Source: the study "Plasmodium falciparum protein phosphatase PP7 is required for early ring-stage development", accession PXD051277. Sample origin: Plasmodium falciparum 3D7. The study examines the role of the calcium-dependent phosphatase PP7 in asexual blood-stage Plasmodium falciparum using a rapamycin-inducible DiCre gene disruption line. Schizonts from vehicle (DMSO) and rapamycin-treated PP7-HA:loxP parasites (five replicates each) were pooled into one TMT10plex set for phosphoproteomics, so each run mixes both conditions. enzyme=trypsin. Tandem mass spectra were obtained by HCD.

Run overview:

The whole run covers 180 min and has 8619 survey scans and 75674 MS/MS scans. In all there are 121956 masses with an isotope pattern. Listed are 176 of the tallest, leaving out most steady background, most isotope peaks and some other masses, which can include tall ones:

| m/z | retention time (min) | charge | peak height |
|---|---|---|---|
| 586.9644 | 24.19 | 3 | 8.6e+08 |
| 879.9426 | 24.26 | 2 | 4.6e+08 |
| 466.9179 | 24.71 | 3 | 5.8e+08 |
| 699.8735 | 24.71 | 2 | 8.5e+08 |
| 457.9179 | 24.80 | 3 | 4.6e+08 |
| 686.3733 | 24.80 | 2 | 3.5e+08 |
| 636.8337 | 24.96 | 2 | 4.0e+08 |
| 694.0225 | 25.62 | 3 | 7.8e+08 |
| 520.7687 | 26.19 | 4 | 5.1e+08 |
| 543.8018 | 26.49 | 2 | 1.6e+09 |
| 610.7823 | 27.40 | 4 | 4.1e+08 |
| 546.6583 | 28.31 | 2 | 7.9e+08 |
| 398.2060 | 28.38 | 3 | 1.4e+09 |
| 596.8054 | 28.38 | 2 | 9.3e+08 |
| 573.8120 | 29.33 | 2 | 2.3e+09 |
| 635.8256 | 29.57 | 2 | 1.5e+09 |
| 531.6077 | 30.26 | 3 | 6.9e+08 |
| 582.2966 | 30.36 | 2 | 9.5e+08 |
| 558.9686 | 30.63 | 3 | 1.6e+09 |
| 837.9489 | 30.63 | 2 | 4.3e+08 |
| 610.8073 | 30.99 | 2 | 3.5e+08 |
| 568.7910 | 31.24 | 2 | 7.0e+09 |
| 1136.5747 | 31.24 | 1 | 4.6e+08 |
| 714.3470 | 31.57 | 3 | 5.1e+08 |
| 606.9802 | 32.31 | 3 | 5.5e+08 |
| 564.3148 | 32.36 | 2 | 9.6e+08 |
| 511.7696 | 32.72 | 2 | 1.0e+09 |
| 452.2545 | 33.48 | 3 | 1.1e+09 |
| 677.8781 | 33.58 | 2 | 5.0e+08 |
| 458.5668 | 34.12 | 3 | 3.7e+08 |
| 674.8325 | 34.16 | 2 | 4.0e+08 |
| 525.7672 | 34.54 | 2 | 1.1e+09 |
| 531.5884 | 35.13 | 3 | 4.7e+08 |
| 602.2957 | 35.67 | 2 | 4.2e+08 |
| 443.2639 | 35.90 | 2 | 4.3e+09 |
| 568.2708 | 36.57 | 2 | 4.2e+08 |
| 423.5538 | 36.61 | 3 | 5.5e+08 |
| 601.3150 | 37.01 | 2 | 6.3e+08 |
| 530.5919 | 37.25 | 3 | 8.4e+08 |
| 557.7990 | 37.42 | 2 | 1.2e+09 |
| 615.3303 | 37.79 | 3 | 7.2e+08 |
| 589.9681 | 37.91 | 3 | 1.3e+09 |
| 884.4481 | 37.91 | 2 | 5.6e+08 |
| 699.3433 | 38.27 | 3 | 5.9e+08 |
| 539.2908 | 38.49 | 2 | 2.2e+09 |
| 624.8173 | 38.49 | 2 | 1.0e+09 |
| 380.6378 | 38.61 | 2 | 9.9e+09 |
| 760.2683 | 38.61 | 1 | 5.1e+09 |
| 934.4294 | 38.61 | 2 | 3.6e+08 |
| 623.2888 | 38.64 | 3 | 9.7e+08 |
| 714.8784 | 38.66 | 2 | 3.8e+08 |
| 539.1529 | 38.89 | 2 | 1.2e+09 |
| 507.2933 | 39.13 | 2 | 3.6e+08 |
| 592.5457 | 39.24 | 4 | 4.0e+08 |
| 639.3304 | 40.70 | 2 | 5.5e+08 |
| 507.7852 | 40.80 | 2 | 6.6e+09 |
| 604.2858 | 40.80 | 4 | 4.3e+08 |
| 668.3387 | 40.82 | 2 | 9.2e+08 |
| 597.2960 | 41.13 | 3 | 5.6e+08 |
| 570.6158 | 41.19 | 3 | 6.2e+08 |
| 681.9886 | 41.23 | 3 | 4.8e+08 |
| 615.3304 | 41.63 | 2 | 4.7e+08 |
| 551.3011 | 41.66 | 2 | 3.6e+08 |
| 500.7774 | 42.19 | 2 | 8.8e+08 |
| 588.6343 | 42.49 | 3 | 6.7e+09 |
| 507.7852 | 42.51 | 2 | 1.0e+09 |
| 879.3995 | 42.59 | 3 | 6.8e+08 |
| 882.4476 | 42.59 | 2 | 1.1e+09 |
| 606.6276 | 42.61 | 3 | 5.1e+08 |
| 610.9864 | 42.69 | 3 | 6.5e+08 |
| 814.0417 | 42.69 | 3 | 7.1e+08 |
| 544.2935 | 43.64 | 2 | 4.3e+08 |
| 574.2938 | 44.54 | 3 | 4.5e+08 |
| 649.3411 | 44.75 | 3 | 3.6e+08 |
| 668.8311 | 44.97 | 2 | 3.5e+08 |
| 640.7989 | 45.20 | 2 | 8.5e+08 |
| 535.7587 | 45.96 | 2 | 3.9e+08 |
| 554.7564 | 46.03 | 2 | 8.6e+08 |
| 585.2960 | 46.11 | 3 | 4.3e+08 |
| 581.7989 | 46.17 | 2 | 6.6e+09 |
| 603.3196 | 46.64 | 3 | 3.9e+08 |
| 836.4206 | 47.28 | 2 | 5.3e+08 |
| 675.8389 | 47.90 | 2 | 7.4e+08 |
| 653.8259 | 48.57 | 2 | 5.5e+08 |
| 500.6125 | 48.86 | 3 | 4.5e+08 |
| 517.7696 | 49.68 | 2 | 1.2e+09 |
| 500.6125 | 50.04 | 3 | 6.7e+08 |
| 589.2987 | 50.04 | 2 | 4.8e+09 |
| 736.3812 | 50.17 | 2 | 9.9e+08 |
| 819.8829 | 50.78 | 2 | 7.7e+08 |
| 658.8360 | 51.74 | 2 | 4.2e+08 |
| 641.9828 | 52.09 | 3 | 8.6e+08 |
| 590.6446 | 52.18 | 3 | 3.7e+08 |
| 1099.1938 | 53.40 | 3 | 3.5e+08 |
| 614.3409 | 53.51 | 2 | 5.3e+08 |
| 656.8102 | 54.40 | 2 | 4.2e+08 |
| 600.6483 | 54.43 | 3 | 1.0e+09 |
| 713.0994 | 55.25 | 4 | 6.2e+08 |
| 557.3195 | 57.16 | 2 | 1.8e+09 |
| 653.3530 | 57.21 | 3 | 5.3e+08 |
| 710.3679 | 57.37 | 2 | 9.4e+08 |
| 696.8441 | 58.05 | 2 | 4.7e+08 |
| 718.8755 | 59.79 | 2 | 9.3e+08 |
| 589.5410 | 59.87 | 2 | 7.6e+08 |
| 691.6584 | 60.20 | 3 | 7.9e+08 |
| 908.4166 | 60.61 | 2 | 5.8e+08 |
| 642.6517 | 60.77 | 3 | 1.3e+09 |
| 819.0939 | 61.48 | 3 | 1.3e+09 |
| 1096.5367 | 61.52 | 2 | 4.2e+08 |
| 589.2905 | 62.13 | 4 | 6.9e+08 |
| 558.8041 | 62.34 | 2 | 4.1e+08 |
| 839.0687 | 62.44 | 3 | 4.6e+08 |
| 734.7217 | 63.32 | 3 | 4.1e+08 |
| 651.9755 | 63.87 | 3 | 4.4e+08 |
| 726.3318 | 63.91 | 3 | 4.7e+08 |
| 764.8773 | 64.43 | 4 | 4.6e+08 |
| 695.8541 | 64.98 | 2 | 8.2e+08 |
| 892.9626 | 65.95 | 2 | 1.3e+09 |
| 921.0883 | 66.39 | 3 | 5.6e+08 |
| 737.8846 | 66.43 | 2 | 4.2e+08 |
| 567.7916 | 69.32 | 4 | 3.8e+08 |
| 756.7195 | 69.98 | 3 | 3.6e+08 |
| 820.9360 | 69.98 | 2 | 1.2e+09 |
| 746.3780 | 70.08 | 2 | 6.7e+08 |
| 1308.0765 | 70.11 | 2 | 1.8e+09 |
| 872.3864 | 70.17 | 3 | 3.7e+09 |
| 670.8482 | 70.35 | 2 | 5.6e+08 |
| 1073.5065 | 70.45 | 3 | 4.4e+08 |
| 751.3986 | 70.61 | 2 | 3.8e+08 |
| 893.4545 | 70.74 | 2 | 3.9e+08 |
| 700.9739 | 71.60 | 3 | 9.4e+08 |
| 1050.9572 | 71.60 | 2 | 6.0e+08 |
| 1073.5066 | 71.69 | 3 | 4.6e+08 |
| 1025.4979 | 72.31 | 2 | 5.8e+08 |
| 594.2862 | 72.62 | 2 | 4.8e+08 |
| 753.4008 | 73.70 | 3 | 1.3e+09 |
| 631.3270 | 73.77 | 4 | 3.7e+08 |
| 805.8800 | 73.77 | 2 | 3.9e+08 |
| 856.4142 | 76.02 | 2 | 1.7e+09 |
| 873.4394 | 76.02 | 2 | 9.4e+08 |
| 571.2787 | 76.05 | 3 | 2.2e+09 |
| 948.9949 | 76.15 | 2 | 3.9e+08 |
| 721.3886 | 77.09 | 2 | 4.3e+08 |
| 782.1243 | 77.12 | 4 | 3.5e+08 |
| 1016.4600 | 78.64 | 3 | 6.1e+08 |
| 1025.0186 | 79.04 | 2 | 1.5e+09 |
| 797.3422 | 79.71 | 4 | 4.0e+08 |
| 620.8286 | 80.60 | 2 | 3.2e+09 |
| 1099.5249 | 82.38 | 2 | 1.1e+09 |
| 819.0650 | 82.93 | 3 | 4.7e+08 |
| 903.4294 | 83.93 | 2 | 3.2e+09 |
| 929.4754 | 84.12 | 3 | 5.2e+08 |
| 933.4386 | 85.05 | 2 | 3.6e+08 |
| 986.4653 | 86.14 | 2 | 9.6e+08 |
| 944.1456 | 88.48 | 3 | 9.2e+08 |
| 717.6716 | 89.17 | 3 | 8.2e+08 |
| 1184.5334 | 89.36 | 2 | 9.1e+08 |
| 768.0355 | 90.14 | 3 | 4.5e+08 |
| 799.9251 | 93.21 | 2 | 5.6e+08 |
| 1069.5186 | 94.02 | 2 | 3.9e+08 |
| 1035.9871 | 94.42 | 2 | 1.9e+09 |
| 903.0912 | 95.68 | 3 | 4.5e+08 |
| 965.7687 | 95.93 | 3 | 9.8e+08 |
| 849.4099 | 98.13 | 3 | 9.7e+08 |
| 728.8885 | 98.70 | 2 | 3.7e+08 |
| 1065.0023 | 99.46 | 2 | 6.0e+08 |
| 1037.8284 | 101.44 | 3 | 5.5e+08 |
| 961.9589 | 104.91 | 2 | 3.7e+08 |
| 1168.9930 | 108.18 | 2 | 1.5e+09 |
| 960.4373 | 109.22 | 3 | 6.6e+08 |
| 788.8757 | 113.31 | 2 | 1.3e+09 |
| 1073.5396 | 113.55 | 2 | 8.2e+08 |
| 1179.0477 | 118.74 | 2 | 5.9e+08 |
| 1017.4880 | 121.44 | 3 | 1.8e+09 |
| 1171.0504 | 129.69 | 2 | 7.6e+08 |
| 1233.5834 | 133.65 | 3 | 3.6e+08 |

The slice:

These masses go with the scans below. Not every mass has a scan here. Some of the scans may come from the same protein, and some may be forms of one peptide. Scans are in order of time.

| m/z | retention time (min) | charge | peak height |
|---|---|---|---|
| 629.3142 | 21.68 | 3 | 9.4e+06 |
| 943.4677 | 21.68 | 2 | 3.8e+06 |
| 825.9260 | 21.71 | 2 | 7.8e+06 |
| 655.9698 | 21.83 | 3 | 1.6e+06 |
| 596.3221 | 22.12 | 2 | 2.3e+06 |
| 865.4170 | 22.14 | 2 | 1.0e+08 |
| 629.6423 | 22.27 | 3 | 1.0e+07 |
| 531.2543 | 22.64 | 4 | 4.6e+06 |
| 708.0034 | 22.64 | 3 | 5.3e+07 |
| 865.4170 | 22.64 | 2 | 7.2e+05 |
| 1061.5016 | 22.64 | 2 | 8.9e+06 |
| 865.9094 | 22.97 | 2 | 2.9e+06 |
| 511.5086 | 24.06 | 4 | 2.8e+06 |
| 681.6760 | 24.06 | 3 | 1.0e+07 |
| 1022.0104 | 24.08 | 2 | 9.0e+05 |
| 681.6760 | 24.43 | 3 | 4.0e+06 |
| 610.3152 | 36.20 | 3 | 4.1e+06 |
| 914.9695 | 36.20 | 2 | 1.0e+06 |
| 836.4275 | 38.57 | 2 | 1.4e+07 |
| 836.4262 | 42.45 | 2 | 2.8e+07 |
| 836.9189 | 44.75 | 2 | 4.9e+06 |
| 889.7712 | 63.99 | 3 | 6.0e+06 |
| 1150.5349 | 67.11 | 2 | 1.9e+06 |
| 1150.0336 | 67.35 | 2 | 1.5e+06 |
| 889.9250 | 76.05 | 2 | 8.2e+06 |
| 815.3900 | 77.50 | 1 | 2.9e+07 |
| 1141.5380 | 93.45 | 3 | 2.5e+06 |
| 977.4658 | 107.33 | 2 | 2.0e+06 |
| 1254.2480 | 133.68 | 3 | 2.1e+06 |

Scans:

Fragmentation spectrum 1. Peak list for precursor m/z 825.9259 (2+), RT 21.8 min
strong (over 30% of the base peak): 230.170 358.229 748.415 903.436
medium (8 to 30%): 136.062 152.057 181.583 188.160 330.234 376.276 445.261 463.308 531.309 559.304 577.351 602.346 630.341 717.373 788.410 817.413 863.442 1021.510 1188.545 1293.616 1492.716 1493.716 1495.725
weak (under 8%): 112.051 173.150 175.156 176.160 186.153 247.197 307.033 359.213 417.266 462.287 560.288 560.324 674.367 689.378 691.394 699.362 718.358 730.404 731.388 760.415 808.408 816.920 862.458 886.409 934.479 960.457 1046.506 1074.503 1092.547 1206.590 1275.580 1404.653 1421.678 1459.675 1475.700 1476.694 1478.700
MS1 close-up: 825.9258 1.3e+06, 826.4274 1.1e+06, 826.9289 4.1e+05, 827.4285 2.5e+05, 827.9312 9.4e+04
First choice: (tmt)-QSNASAN(deam)GNNSK(tmt) 0.99
Ion assignments: 376.28 y1, 463.31 y2, 577.35 y3, 691.39 y4, 748.42 y5, 863.44 y6, 934.48 y7, 1021.51 y8, 1092.55 y9, 1206.59 y10, 1293.62 y11, 358.23 b1, 445.26 b2, 559.30 b3, 630.34 b4, 717.37 b5, 788.41 b6, 903.44 b7, 960.46 b8, 1074.50 b9, 1188.55 b10, 1275.58 b11, 560.32 y3-NH3, 674.37 y4-NH3, 730.40 y5-H2O, 731.39 y5-NH3, 699.36 b5-H2O, 886.41 b7-NH3, 330.23 a1, 417.27 a2, 531.31 a3, 602.35 a4, 689.38 a5, 760.42 a6, 1046.51 a9, 816.92 precursor-H2O++, 817.41 precursor-NH3++, 230.17 whole tag

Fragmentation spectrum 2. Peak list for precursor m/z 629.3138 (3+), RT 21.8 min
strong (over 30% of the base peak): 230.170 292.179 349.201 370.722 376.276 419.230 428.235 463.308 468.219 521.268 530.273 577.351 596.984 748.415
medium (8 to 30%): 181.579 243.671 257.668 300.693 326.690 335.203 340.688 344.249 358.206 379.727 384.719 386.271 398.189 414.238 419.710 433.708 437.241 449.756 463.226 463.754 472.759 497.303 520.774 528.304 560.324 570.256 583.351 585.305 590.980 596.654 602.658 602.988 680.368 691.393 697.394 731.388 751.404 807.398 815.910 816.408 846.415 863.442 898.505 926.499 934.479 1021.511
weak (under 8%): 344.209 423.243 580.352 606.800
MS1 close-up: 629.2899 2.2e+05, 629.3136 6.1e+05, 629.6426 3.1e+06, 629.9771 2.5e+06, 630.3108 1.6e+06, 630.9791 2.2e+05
Relative to scan 1, the neutral mass is about 235.08 Da heavier. Shared peaks include scan 1's y1, y2, y3, y4 and y5.
First choice: (tmt)-RQS(ph)NASANGNNSK(tmt) 0.99
Ion assignments: 376.28 y1, 463.31 y2, 577.35 y3, 691.39 y4, 748.42 y5, 386.27 b1, 257.67 b2++, 398.19 b4++, 433.71 b5++, 560.32 y3-NH3, 731.39 y5-NH3, 497.30 b2-NH3, 583.35 b3-H3PO4, 292.18 b3-H3PO4++, 697.39 b4-H3PO4, 349.20 b4-H3PO4++, 384.72 b5-H3PO4++, 428.24 b6-H3PO4++, 468.22 b6-H2O++, 926.50 b7-H3PO4, 463.75 b7-H3PO4++, 520.77 b8-H3PO4++, 596.65 precursor-H3PO4+++, 230.17 whole tag

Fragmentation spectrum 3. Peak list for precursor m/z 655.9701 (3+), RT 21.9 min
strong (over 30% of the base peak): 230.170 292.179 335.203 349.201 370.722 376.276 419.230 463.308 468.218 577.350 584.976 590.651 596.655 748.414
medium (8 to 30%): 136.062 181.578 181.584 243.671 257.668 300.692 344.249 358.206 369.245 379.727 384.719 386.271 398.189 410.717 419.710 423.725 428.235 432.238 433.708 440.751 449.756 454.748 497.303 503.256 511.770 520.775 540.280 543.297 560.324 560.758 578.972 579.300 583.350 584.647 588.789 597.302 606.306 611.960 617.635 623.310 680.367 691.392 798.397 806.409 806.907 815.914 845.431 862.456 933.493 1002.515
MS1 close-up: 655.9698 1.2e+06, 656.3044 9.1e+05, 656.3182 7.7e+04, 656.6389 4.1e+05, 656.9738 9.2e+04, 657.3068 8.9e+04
Relative to scan 2, the neutral mass is about 79.97 Da heavier. Shared peaks include scan 2's b2++, b4++, b5++, y1, y2, y3, y4 and y5.
First choice: (tmt)-RQS(ph)NAS(ph)ANGNNSK(tmt) 0.99
Ion assignments: 376.28 y1, 463.31 y2, 577.35 y3, 691.39 y4, 748.41 y5, 862.46 y6, 933.49 y7, 386.27 b1, 257.67 b2++, 398.19 b4++, 433.71 b5++, 560.32 y3-NH3, 845.43 y6-NH3, 1002.52 y8-H3PO4, 497.30 b2-NH3, 583.35 b3-H3PO4, 292.18 b3-H3PO4++, 349.20 b4-H3PO4++, 384.72 b5-H3PO4++, 468.22 b6-H3PO4++, 560.76 b8-H3PO4++, 623.31 precursor-H3PO4+++, 230.17 whole tag

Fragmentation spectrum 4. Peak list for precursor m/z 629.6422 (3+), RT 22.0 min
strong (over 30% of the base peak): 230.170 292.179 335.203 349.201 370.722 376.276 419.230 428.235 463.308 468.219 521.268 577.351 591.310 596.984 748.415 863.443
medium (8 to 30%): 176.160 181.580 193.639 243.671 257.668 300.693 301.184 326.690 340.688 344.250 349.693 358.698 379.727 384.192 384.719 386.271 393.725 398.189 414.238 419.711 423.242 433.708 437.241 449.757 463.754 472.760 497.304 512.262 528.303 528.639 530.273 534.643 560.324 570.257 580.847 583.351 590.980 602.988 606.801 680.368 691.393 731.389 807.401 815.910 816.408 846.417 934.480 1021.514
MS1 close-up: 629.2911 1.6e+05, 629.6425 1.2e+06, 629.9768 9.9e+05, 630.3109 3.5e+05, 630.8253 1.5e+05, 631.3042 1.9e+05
Relative to scan 2, the neutral mass is about 0.99 Da heavier. Recurring here: that scan's b2++, b4++, b5++, y1, y2, y3, y4 and y5.
First choice: (tmt)-RQS(ph)NASAN(deam)GNNSK(tmt) 0.90
Ion assignments: 376.28 y1, 463.31 y2, 577.35 y3, 691.39 y4, 748.42 y5, 863.44 y6, 934.48 y7, 1021.51 y8, 386.27 b1, 193.64 b1++, 257.67 b2++, 398.19 b4++, 433.71 b5++, 570.26 b8++, 560.32 y3-NH3, 731.39 y5-NH3, 846.42 y6-NH3, 497.30 b2-NH3, 583.35 b3-H3PO4, 292.18 b3-H3PO4++, 349.20 b4-H3PO4++, 384.72 b5-H3PO4++, 428.24 b6-H3PO4++, 468.22 b6-H2O++, 463.75 b7-H3PO4++, 521.27 b8-H3PO4++, 606.80 b10-H3PO4++, 596.98 precursor-H3PO4+++, 230.17 whole tag

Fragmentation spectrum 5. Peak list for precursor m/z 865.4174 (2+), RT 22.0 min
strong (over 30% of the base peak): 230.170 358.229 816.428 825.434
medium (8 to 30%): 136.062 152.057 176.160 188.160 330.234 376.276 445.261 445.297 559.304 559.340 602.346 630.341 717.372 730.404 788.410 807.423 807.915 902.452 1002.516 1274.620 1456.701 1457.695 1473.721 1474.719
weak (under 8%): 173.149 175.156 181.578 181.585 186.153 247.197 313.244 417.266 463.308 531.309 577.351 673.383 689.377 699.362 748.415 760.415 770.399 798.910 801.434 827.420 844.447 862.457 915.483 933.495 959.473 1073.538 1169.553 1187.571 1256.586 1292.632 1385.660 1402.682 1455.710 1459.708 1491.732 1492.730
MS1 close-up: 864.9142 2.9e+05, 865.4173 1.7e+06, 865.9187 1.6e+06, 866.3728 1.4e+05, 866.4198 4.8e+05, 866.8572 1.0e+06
Relative to scan 1, this peptide measures about 78.98 Da heavier. The peaks in common include that scan's b1, b2, b3, b4, b5, b6 and y1.
First choice: (tmt)-QSNASANGNNS(ph)K(tmt) 0.99
Ion assignments: 376.28 y1, 358.23 b1, 445.26 b2, 559.30 b3, 630.34 b4, 717.37 b5, 788.41 b6, 902.45 b7, 959.47 b8, 445.30 y2-H3PO4, 559.34 y3-H3PO4, 673.38 y4-H3PO4, 730.40 y5-H3PO4, 844.45 y6-H3PO4, 915.48 y7-H3PO4, 1002.52 y8-H3PO4, 1274.62 y11-H3PO4, 699.36 b5-H2O, 770.40 b6-H2O, 1169.55 b10-H2O, 1256.59 b11-H3PO4, 330.23 a1, 417.27 a2, 531.31 a3, 602.35 a4, 689.38 a5, 760.42 a6, 816.43 precursor-H3PO4++, 230.17 whole tag

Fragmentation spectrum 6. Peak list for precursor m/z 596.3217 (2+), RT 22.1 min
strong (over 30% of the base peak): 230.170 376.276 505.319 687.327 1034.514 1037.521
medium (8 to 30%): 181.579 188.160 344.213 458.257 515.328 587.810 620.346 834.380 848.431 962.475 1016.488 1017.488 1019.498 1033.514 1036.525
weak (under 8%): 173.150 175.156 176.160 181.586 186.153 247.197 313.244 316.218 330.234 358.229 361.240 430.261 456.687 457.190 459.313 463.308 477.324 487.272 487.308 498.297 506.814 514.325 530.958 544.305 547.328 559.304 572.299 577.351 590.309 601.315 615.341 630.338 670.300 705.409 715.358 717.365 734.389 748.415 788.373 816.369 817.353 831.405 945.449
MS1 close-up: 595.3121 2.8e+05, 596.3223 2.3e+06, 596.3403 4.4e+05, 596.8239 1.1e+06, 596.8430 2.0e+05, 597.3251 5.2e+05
First choice: (tmt)-NGGNDEK(tmt) 0.99
Ion assignments: 376.28 y1, 505.32 y2, 620.35 y3, 734.39 y4, 848.43 y6, 344.21 b1, 458.26 b3, 572.30 b4, 687.33 b5, 816.37 b6, 487.31 y2-H2O, 717.37 y4-NH3, 831.41 y6-NH3, 670.30 b5-NH3, 316.22 a1, 430.26 a3, 544.31 a4, 788.37 a6, 587.81 precursor-NH3++, 230.17 whole tag

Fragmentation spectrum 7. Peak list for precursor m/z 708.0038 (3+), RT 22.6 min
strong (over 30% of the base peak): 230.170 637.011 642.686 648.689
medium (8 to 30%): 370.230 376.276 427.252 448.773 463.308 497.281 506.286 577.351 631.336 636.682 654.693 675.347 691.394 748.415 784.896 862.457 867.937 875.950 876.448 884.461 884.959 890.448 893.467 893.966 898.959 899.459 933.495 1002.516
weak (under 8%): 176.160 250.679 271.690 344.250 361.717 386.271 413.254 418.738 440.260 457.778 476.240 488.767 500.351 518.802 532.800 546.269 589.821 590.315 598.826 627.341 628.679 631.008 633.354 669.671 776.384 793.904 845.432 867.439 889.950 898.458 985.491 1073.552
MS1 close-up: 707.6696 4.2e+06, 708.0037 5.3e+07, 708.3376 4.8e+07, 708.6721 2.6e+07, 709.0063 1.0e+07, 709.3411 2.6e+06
Compared with scan 3, the neutral mass is about 156.10 Da heavier. The peaks in common include scan 3's b1, y1, y2, y3, y4, y5, y6 and y7. Moved by the same mass, divided by the ion's charge: scan 3's b4++ to 476.24 (b5++ here).
First choice: (tmt)-RRQS(ph)NAS(ph)ANGNNSK(tmt) 0.99
Ion assignments: 376.28 y1, 463.31 y2, 577.35 y3, 691.39 y4, 748.42 y5, 862.46 y6, 933.50 y7, 386.27 b1, 271.69 b2++, 476.24 b5++, 845.43 y6-NH3, 1002.52 y8-H3PO4, 1073.55 y9-H3PO4, 370.23 b4-H3PO4++, 427.25 b5-H3PO4++, 546.27 b7-H3PO4++, 675.35 precursor-H3PO4+++, 230.17 whole tag

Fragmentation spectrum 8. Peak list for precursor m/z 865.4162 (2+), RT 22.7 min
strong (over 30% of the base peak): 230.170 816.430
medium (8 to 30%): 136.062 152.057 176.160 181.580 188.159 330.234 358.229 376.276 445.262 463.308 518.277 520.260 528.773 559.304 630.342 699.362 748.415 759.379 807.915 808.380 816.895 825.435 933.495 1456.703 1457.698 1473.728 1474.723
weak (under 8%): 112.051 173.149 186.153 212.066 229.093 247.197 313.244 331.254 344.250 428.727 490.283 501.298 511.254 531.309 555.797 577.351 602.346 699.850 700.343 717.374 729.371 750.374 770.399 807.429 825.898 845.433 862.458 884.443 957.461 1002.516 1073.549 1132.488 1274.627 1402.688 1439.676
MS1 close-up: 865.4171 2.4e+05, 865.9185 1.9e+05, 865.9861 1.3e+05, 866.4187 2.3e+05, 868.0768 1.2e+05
Same precursor as scan 5. A modification may sit on another residue here, which would move the fragments between the two sites. The peaks in common include scan 5's b1, b2, b3, b4 and y1.
First choice: (tmt)-QSNAS(ph)ANGNNSK(tmt) 0.99
Ion assignments: 376.28 y1, 463.31 y2, 577.35 y3, 748.42 y5, 862.46 y6, 933.50 y7, 358.23 b1, 445.26 b2, 559.30 b3, 630.34 b4, 845.43 y6-NH3, 1002.52 y8-H3PO4, 1073.55 y9-H3PO4, 1274.63 y11-H3PO4, 699.36 b5-H3PO4, 770.40 b6-H3PO4, 884.44 b7-H3PO4, 330.23 a1, 531.31 a3, 602.35 a4, 816.43 precursor-H3PO4++, 230.17 whole tag

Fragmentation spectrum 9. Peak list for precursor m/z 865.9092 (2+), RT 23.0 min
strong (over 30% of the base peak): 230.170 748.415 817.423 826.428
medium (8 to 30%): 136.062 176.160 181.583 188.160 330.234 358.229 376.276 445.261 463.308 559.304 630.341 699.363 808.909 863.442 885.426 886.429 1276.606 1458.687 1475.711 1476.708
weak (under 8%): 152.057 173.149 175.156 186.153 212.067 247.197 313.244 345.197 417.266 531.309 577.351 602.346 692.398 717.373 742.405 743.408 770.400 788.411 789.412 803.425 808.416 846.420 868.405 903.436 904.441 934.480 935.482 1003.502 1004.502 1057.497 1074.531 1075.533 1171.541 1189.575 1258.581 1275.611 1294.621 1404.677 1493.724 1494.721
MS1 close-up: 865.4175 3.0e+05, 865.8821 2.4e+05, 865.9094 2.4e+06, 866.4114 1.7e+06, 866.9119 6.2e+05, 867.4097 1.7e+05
Compared with scan 5, this peptide measures about 0.98 Da heavier. Recurring here: scan 5's b1, b2, b3, b4 and y1.
First choice: (tmt)-QSNAS(ph)AN(deam)GNNSK(tmt) 0.90
Ion assignments: 376.28 y1, 463.31 y2, 577.35 y3, 748.42 y5, 863.44 y6, 934.48 y7, 358.23 b1, 445.26 b2, 559.30 b3, 630.34 b4, 846.42 y6-NH3, 1003.50 y8-H3PO4, 1074.53 y9-H3PO4, 1275.61 y11-H3PO4, 699.36 b5-H3PO4, 770.40 b6-H3PO4, 885.43 b7-H3PO4, 330.23 a1, 417.27 a2, 531.31 a3, 602.35 a4, 230.17 whole tag, 886.43 b7-H3PO4 isotope, 935.48 y7 isotope

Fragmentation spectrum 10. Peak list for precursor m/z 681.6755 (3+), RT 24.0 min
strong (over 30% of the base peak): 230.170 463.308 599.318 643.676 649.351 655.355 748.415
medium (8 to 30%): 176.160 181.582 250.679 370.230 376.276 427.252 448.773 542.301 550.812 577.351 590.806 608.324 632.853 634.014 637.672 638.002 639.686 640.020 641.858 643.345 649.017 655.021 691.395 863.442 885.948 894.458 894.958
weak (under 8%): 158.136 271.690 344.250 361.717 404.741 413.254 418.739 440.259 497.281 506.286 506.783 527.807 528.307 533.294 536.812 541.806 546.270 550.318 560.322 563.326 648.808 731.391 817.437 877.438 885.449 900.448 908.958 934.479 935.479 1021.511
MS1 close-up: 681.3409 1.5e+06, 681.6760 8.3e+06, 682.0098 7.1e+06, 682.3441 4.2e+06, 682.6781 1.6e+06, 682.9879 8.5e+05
Relative to scan 7, the neutral mass is about 78.98 Da lighter. Recurring here: scan 7's b2++, y1, y2, y3, y4 and y5.
First choice: (tmt)-RRQS(ph)NASAN(deam)GNNSK(tmt) 0.90
Ion assignments: 376.28 y1, 463.31 y2, 577.35 y3, 691.40 y4, 748.42 y5, 863.44 y6, 934.48 y7, 1021.51 y8, 271.69 b2++, 560.32 y3-NH3, 731.39 y5-NH3, 370.23 b4-H3PO4++, 427.25 b5-H3PO4++, 506.29 b7-H3PO4++, 546.27 b7-H2O++, 541.81 b8-H3PO4++, 599.32 b9-H3PO4++, 649.02 precursor-H3PO4+++, 230.17 whole tag, 506.78 b7-H3PO4++ isotope, 935.48 y7 isotope

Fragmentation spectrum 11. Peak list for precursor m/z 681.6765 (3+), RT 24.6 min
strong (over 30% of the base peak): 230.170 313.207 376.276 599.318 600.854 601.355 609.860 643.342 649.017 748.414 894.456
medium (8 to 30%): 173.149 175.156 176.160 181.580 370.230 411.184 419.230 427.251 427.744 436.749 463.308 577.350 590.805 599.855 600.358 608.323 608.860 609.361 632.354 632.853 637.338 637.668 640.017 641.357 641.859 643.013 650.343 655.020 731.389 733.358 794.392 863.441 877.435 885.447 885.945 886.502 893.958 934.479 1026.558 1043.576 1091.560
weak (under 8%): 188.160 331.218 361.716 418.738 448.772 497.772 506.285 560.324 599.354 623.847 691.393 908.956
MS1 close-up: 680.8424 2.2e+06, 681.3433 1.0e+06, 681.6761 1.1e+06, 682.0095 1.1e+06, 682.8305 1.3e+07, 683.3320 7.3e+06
Same precursor as scan 10. Shared peaks include scan 10's y1, y2, y3, y4, y5, y6 and y7.
First choice: (tmt)-RRQS(ph)NASAN(deam)GNNSK(tmt) 0.90
Ion assignments: 376.28 y1, 463.31 y2, 577.35 y3, 691.39 y4, 748.41 y5, 863.44 y6, 934.48 y7, 560.32 y3-NH3, 731.39 y5-NH3, 370.23 b4-H3PO4++, 427.25 b5-H3PO4++, 506.29 b7-H3PO4++, 599.32 b9-H3PO4++, 649.02 precursor-H3PO4+++, 230.17 whole tag

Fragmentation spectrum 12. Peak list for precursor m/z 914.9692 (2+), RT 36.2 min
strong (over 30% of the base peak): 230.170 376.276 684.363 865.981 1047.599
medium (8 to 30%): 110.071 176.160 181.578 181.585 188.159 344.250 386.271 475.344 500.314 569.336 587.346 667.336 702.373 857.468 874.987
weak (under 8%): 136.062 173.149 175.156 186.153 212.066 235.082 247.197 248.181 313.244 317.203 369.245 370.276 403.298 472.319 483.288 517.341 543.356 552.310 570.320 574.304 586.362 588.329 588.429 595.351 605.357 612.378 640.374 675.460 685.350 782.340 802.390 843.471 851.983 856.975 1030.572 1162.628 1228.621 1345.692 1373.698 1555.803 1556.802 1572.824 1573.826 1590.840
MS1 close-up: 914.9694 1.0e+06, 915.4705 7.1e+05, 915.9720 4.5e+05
First choice: (tmt)-RNS(ph)N(deam)GNSNSIVK(tmt) 0.85
Ion assignments: 376.28 y1, 475.34 y2, 588.43 y3, 675.46 y4, 1047.60 y8, 1162.63 y9, 386.27 b1, 500.31 b2, 782.34 b4, 1030.57 y8-NH3, 1345.69 y11-H3PO4, 483.29 b2-NH3, 569.34 b3-H3PO4, 684.36 b4-H3PO4, 472.32 a2, 865.98 precursor-H3PO4++, 230.17 whole tag

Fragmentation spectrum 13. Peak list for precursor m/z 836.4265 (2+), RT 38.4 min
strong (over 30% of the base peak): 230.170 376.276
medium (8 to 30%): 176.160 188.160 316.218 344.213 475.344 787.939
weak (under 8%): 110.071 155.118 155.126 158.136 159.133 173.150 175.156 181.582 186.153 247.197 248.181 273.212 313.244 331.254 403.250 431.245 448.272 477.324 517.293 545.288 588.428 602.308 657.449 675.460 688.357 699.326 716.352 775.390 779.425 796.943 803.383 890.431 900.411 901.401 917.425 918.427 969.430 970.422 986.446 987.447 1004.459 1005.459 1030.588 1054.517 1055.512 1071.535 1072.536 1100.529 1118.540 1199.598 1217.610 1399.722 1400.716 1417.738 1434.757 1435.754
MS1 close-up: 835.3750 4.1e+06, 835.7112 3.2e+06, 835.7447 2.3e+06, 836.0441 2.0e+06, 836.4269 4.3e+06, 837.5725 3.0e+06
Against scan 12, this peptide measures about 157.09 Da lighter. Recurring here: scan 12's y1, y2 and y3.
First choice: (tmt)-NSNGNSNS(ph)IVK(tmt) 0.98
Ion assignments: 376.28 y1, 475.34 y2, 588.43 y3, 344.21 b1, 431.25 b2, 545.29 b3, 602.31 b4, 716.35 b5, 803.38 b6, 917.43 b7, 657.45 y4-H3PO4, 699.33 b5-NH3, 986.45 b8-H3PO4, 316.22 a1, 403.25 a2, 517.29 a3, 688.36 a5, 775.39 a6, 230.17 whole tag, 918.43 b7 isotope

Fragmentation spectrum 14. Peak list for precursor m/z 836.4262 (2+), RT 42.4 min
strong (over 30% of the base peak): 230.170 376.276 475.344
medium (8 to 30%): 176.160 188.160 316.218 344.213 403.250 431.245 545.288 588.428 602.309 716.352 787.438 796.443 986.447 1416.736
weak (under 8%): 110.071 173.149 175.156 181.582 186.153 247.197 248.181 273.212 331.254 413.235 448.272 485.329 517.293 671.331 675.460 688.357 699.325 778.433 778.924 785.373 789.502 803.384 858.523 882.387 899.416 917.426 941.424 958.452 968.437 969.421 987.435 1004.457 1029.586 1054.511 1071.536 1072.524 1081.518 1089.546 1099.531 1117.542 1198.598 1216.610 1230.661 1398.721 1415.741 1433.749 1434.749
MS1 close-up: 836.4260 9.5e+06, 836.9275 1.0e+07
The same precursor as scan 13, but 4 min later. A modification may sit on another residue here, which would move the fragments between the two sites. Shared peaks include that scan's b1, b2, b3, b4, b5, y1, y2 and y3.
First choice: (tmt)-NSNGNS(ph)NSIVK(tmt) 0.90; else (tmt)-NSNGNSNS(ph)IVK(tmt) 0.10
These differ only in where the modification sits.
Ion assignments, assuming the first: 376.28 y1, 475.34 y2, 588.43 y3, 675.46 y4, 789.50 y5, 344.21 b1, 431.25 b2, 545.29 b3, 602.31 b4, 716.35 b5, 858.52 y6-H3PO4, 1029.59 y8-H3PO4, 1230.66 y10-H3PO4, 413.24 b2-H2O, 699.33 b5-NH3, 785.37 b6-H3PO4, 899.42 b7-H3PO4, 986.45 b8-H3PO4, 1099.53 b9-H3PO4, 1198.60 b10-H3PO4, 316.22 a1, 403.25 a2, 517.29 a3, 688.36 a5, 787.44 precursor-H3PO4++, 230.17 whole tag

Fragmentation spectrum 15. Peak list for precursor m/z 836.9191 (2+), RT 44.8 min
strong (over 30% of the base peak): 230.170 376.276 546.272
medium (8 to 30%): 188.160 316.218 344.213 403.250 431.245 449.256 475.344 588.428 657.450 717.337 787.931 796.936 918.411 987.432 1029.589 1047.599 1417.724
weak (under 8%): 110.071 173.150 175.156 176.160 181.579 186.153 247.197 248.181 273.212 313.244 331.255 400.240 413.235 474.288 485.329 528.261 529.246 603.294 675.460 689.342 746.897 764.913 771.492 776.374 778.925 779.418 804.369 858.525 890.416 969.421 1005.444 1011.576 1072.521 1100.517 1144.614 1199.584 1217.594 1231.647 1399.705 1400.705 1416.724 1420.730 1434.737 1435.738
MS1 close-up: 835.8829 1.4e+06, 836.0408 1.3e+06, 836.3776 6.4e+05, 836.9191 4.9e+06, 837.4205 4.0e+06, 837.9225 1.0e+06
Compared with scan 13, this peptide measures about 0.99 Da heavier. Recurring here: that scan's b1, y1, y2 and y3.
First choice: (tmt)-NS(ph)N(deam)GNSNSIVK(tmt) 0.85
Ion assignments: 376.28 y1, 475.34 y2, 588.43 y3, 675.46 y4, 1047.60 y8, 344.21 b1, 657.45 y4-H2O, 771.49 y5-H2O, 858.53 y6-H2O, 1029.59 y8-H2O, 1144.61 y9-H2O, 1231.65 y10-H3PO4, 413.24 b2-H3PO4, 528.26 b3-H3PO4, 987.43 b8-H3PO4, 1100.52 b9-H3PO4, 1199.58 b10-H3PO4, 316.22 a1, 787.93 precursor-H3PO4++, 230.17 whole tag

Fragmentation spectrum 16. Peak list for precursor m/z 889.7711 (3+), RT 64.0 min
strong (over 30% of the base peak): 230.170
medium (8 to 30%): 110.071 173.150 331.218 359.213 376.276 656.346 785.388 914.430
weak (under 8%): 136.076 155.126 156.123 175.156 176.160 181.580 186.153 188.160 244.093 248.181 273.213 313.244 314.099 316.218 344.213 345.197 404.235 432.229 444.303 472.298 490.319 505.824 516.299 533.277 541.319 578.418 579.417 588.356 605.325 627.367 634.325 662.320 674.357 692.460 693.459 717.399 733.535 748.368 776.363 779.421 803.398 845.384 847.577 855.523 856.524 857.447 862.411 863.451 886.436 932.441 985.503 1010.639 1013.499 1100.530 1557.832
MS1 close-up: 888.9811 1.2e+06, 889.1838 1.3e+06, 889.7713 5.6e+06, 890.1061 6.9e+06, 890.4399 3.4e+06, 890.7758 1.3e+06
First choice: (tmt)-ELSDEEVS(ph)SENEYNK(tmt)K(tmt) 0.75; else (tmt)-ELSDEEVSS(ph)ENEYNK(tmt)K(tmt) 0.20
These differ only in where the modification sits.
Ion assignments, assuming the first: 376.28 y1, 733.54 y2, 847.58 y3, 1010.64 y4, 505.82 y4++, 627.37 y6++, 359.21 b1, 472.30 b2, 674.36 b4, 803.40 b5, 932.44 b6, 541.32 b3-H2O, 656.35 b4-H2O, 785.39 b5-H2O, 914.43 b6-H2O, 1013.50 b7-H2O, 1100.53 b8-H3PO4, 331.22 a1, 444.30 a2, 136.08 immonium Y, 230.17 whole tag

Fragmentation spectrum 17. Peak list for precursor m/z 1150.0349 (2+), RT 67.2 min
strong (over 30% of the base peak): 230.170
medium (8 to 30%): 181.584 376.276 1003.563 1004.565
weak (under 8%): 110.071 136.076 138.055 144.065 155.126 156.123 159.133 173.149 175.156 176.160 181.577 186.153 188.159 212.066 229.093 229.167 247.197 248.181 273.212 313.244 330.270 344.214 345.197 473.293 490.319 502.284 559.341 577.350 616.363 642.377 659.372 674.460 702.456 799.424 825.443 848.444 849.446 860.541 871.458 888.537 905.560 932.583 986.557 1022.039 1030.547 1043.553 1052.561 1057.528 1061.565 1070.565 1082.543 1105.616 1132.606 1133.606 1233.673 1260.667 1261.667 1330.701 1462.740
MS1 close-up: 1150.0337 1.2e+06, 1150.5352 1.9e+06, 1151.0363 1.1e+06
First choice: (tmt)-DK(tmt)WDEQS(ph)NT(ph)SNK(tmt) 0.60; else (tmt)-DK(tmt)WDEQS(ph)NTS(ph)NK(tmt) 0.25; else (tmt)-DK(tmt)WDEQSNT(ph)S(ph)NK(tmt) 0.10
These differ only in where the modification sits.
Ion assignments, assuming the first: 376.28 y1, 490.32 y2, 577.35 y3, 345.20 b1, 702.46 b2, 888.54 b3, 1003.56 b4, 1132.61 b5, 1260.67 b6, 473.29 y2-NH3, 559.34 y3-H2O, 674.46 a2, 860.54 a3, 659.37 internal K(tmt)WD, 230.17 whole tag, 1004.57 b4 isotope, 1133.61 b5 isotope, 1261.67 b6 isotope

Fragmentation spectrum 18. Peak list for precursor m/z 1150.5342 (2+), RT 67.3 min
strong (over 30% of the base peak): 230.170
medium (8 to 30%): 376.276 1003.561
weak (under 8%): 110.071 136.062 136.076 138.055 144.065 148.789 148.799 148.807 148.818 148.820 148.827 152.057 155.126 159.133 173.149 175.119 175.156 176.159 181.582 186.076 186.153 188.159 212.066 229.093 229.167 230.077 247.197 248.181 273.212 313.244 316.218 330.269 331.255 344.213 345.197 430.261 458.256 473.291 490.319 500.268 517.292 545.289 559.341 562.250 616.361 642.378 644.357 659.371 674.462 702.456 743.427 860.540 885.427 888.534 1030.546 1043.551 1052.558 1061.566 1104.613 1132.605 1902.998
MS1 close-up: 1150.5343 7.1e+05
First choice: (tmt)-DK(tmt)WDEQS(ph)NTS(ph)NK(tmt) with an M+1 precursor 0.50; else (tmt)-DK(tmt)WDEQSNT(ph)S(ph)NK(tmt) with an M+1 precursor 0.25; else (tmt)-DK(tmt)WDEQS(ph)NT(ph)SNK(tmt) with an M+1 precursor 0.10
These differ only in where the modification sits.
Ion assignments, assuming the first: 376.28 y1, 490.32 y2, 345.20 b1, 702.46 b2, 888.53 b3, 1003.56 b4, 1132.61 b5, 473.29 y2-NH3, 559.34 y3-H3PO4, 674.46 a2, 860.54 a3, 1104.61 a5, 230.17 whole tag

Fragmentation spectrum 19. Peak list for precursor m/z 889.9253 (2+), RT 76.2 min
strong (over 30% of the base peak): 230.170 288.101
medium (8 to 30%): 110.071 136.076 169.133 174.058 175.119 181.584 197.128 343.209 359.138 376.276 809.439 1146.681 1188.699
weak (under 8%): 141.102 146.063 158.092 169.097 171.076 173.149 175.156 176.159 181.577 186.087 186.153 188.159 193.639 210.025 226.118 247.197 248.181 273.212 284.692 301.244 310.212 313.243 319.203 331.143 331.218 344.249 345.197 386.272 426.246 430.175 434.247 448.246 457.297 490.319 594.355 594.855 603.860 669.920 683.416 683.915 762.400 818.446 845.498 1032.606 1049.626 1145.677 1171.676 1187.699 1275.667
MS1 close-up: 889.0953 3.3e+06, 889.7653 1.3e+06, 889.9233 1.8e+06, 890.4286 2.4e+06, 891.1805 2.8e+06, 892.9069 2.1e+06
First choice: (ac)-MNAAPVIVGGM(ox)RT(ph)PAR 0.90
Ion assignments: 175.12 y1, 343.21 y3, 174.06 b1, 288.10 b2, 359.14 b3, 430.18 b4, 158.09 y1-NH3, 426.25 y4-H3PO4, 146.06 a1, 331.14 a3, 310.21 internal PVI

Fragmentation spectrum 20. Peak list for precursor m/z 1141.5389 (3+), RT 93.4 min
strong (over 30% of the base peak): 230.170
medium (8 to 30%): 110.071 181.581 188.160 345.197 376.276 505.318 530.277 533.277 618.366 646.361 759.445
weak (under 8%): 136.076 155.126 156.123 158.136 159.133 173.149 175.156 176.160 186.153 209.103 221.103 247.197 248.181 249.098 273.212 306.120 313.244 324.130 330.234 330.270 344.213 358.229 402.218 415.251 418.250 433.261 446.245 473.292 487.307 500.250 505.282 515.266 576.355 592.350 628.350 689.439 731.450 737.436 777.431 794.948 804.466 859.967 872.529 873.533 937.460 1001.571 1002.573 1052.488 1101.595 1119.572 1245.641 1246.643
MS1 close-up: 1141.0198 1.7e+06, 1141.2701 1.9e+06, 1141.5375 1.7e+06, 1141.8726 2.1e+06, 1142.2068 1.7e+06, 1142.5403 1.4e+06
First choice: (tmt)-DTSLIIEEDK(tmt)DEDS(ph)ELDC(cam)GQSEK(tmt) 0.99
Ion assignments: 376.28 y1, 505.32 y2, 592.35 y3, 777.43 y5, 937.46 y6, 1052.49 y7, 345.20 b1, 446.25 b2, 533.28 b3, 646.36 b4, 759.45 b5, 872.53 b6, 1001.57 b7, 1245.64 b9, 487.31 y2-H2O, 515.27 b3-H2O, 628.35 b4-H2O, 418.25 a2, 505.28 a3, 618.37 a4, 731.45 a5, 230.17 whole tag, 873.53 b6 isotope, 1246.64 b9 isotope

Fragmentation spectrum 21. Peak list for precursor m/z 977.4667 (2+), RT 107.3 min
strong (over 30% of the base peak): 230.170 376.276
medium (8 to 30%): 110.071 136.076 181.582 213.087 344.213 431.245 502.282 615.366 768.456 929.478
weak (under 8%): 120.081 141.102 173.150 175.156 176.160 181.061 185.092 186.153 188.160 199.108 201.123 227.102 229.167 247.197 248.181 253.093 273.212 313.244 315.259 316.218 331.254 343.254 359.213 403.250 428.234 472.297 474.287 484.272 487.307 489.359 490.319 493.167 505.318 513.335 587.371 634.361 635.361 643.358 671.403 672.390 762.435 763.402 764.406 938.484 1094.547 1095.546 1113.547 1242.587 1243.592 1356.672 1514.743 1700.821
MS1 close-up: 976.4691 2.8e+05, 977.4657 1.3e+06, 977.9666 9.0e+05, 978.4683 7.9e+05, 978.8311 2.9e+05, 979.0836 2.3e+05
First choice: (tmt)-NSAIFS(ph)FDEEEK(tmt) 0.99
Ion assignments: 376.28 y1, 505.32 y2, 634.36 y3, 763.40 y4, 344.21 b1, 431.25 b2, 502.28 b3, 615.37 b4, 762.44 b5, 487.31 y2-H2O, 484.27 b3-H2O, 316.22 a1, 403.25 a2, 474.29 a3, 587.37 a4, 120.08 immonium F, 230.17 whole tag

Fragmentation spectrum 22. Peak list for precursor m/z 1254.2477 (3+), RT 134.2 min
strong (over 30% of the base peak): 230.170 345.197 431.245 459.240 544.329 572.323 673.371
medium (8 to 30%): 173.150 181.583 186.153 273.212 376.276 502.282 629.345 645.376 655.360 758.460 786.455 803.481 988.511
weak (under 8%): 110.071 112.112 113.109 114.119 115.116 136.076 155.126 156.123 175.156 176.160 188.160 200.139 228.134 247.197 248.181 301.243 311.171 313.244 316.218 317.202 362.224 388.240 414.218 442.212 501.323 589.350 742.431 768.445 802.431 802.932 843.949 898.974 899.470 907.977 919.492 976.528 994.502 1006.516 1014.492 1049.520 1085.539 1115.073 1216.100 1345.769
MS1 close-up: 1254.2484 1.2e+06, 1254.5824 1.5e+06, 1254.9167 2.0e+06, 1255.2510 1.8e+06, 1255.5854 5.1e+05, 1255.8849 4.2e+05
First choice: no confident match

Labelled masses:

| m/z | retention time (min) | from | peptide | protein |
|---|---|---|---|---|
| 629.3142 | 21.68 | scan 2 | (tmt)-RQS(ph)NASANGNNSK(tmt) | Protein transport protein Sec61 subunit beta (C0H4W6) |
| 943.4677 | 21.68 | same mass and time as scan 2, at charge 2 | (tmt)-RQS(ph)NASANGNNSK(tmt) | Protein transport protein Sec61 subunit beta (C0H4W6) |
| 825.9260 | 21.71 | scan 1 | (tmt)-QSNASAN(deam)GNNSK(tmt) | Protein transport protein Sec61 subunit beta (C0H4W6) |
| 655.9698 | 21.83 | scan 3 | (tmt)-RQS(ph)NAS(ph)ANGNNSK(tmt) | Protein transport protein Sec61 subunit beta (C0H4W6) |
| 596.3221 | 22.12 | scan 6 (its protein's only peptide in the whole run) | (tmt)-NGGNDEK(tmt) | EMP1 protein (A0A5P1A1U2) (rests on one peptide) |
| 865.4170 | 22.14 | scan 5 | (tmt)-QSNASANGNNS(ph)K(tmt) | Protein transport protein Sec61 subunit beta (C0H4W6) |
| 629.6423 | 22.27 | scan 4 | (tmt)-RQS(ph)NASAN(deam)GNNSK(tmt) | Protein transport protein Sec61 subunit beta (C0H4W6) |
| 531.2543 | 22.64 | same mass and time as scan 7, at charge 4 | (tmt)-RRQS(ph)NAS(ph)ANGNNSK(tmt) | Protein transport protein Sec61 subunit beta (C0H4W6) |
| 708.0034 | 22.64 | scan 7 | (tmt)-RRQS(ph)NAS(ph)ANGNNSK(tmt) | Protein transport protein Sec61 subunit beta (C0H4W6) |
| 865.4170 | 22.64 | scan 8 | (tmt)-QSNAS(ph)ANGNNSK(tmt) | Protein transport protein Sec61 subunit beta (C0H4W6) |
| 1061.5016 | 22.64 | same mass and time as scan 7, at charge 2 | (tmt)-RRQS(ph)NAS(ph)ANGNNSK(tmt) | Protein transport protein Sec61 subunit beta (C0H4W6) |
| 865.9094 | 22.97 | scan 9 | (tmt)-QSNAS(ph)AN(deam)GNNSK(tmt) | Protein transport protein Sec61 subunit beta (C0H4W6) |
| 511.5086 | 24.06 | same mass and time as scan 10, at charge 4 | (tmt)-RRQS(ph)NASAN(deam)GNNSK(tmt) | Protein transport protein Sec61 subunit beta (C0H4W6) |
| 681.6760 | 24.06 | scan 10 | (tmt)-RRQS(ph)NASAN(deam)GNNSK(tmt) | Protein transport protein Sec61 subunit beta (C0H4W6) |
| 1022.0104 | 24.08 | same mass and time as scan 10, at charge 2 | (tmt)-RRQS(ph)NASAN(deam)GNNSK(tmt) | Protein transport protein Sec61 subunit beta (C0H4W6) |
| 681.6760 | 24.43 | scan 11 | (tmt)-RRQS(ph)NASAN(deam)GNNSK(tmt) | Protein transport protein Sec61 subunit beta (C0H4W6) |
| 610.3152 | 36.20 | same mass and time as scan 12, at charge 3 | (tmt)-RNS(ph)N(deam)GNSNSIVK(tmt) | Protein transport protein Sec61 subunit beta (C0H4W6) |
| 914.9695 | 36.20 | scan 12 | (tmt)-RNS(ph)N(deam)GNSNSIVK(tmt) | Protein transport protein Sec61 subunit beta (C0H4W6) |
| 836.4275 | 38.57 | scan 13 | (tmt)-NSNGNSNS(ph)IVK(tmt) | Protein transport protein Sec61 subunit beta (C0H4W6) |
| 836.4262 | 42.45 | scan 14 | (tmt)-NSNGNS(ph)NSIVK(tmt) (site uncertain) | Protein transport protein Sec61 subunit beta (C0H4W6) |
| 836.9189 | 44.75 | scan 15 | (tmt)-NS(ph)N(deam)GNSNSIVK(tmt) | Protein transport protein Sec61 subunit beta (C0H4W6) |
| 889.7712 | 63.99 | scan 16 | (tmt)-ELSDEEVS(ph)SENEYNK(tmt)K(tmt) (site uncertain) | Serine/threonine-protein phosphatase (Q8I2Q4) |
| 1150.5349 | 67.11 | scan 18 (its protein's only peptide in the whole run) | (tmt)-DK(tmt)WDEQS(ph)NTS(ph)NK(tmt) with an M+1 precursor (site uncertain) | Uncharacterized protein (Q8I5N4) (rests on one peptide) |
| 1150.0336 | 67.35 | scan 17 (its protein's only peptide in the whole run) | (tmt)-DK(tmt)WDEQS(ph)NT(ph)SNK(tmt) (site uncertain) | Uncharacterized protein (Q8I5N4) (rests on one peptide) |
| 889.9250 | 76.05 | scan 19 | (ac)-MNAAPVIVGGM(ox)RT(ph)PAR | Protein transport protein Sec61 subunit beta (C0H4W6) |
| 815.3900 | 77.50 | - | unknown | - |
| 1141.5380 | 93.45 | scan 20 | (tmt)-DTSLIIEEDK(tmt)DEDS(ph)ELDC(cam)GQSEK(tmt) | Serine/threonine-protein phosphatase (Q8I2Q4) |
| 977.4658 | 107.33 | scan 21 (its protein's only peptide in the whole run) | (tmt)-NSAIFS(ph)FDEEEK(tmt) | Plasmodium RESA N-terminal domain-containing protein (Q8IFM0) (rests on one peptide) |
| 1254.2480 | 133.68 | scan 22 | unknown | - |

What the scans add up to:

- Scans 1, 2, 3, 4, 5, 7, 8, 9, 10, 11, 12, 13, 14, 15 and 19: 6 peptides of Protein transport protein Sec61 subunit beta (PF3D7_0821800, C0H4W6). These scans cover residues 1-30 and 33-44 of its 80 residues.
- Scans 16 and 20: 2 peptides of Serine/threonine-protein phosphatase (PF3D7_0925400, Q8I2Q4). These scans cover residues 43-65 and 98-113 of its 466 residues.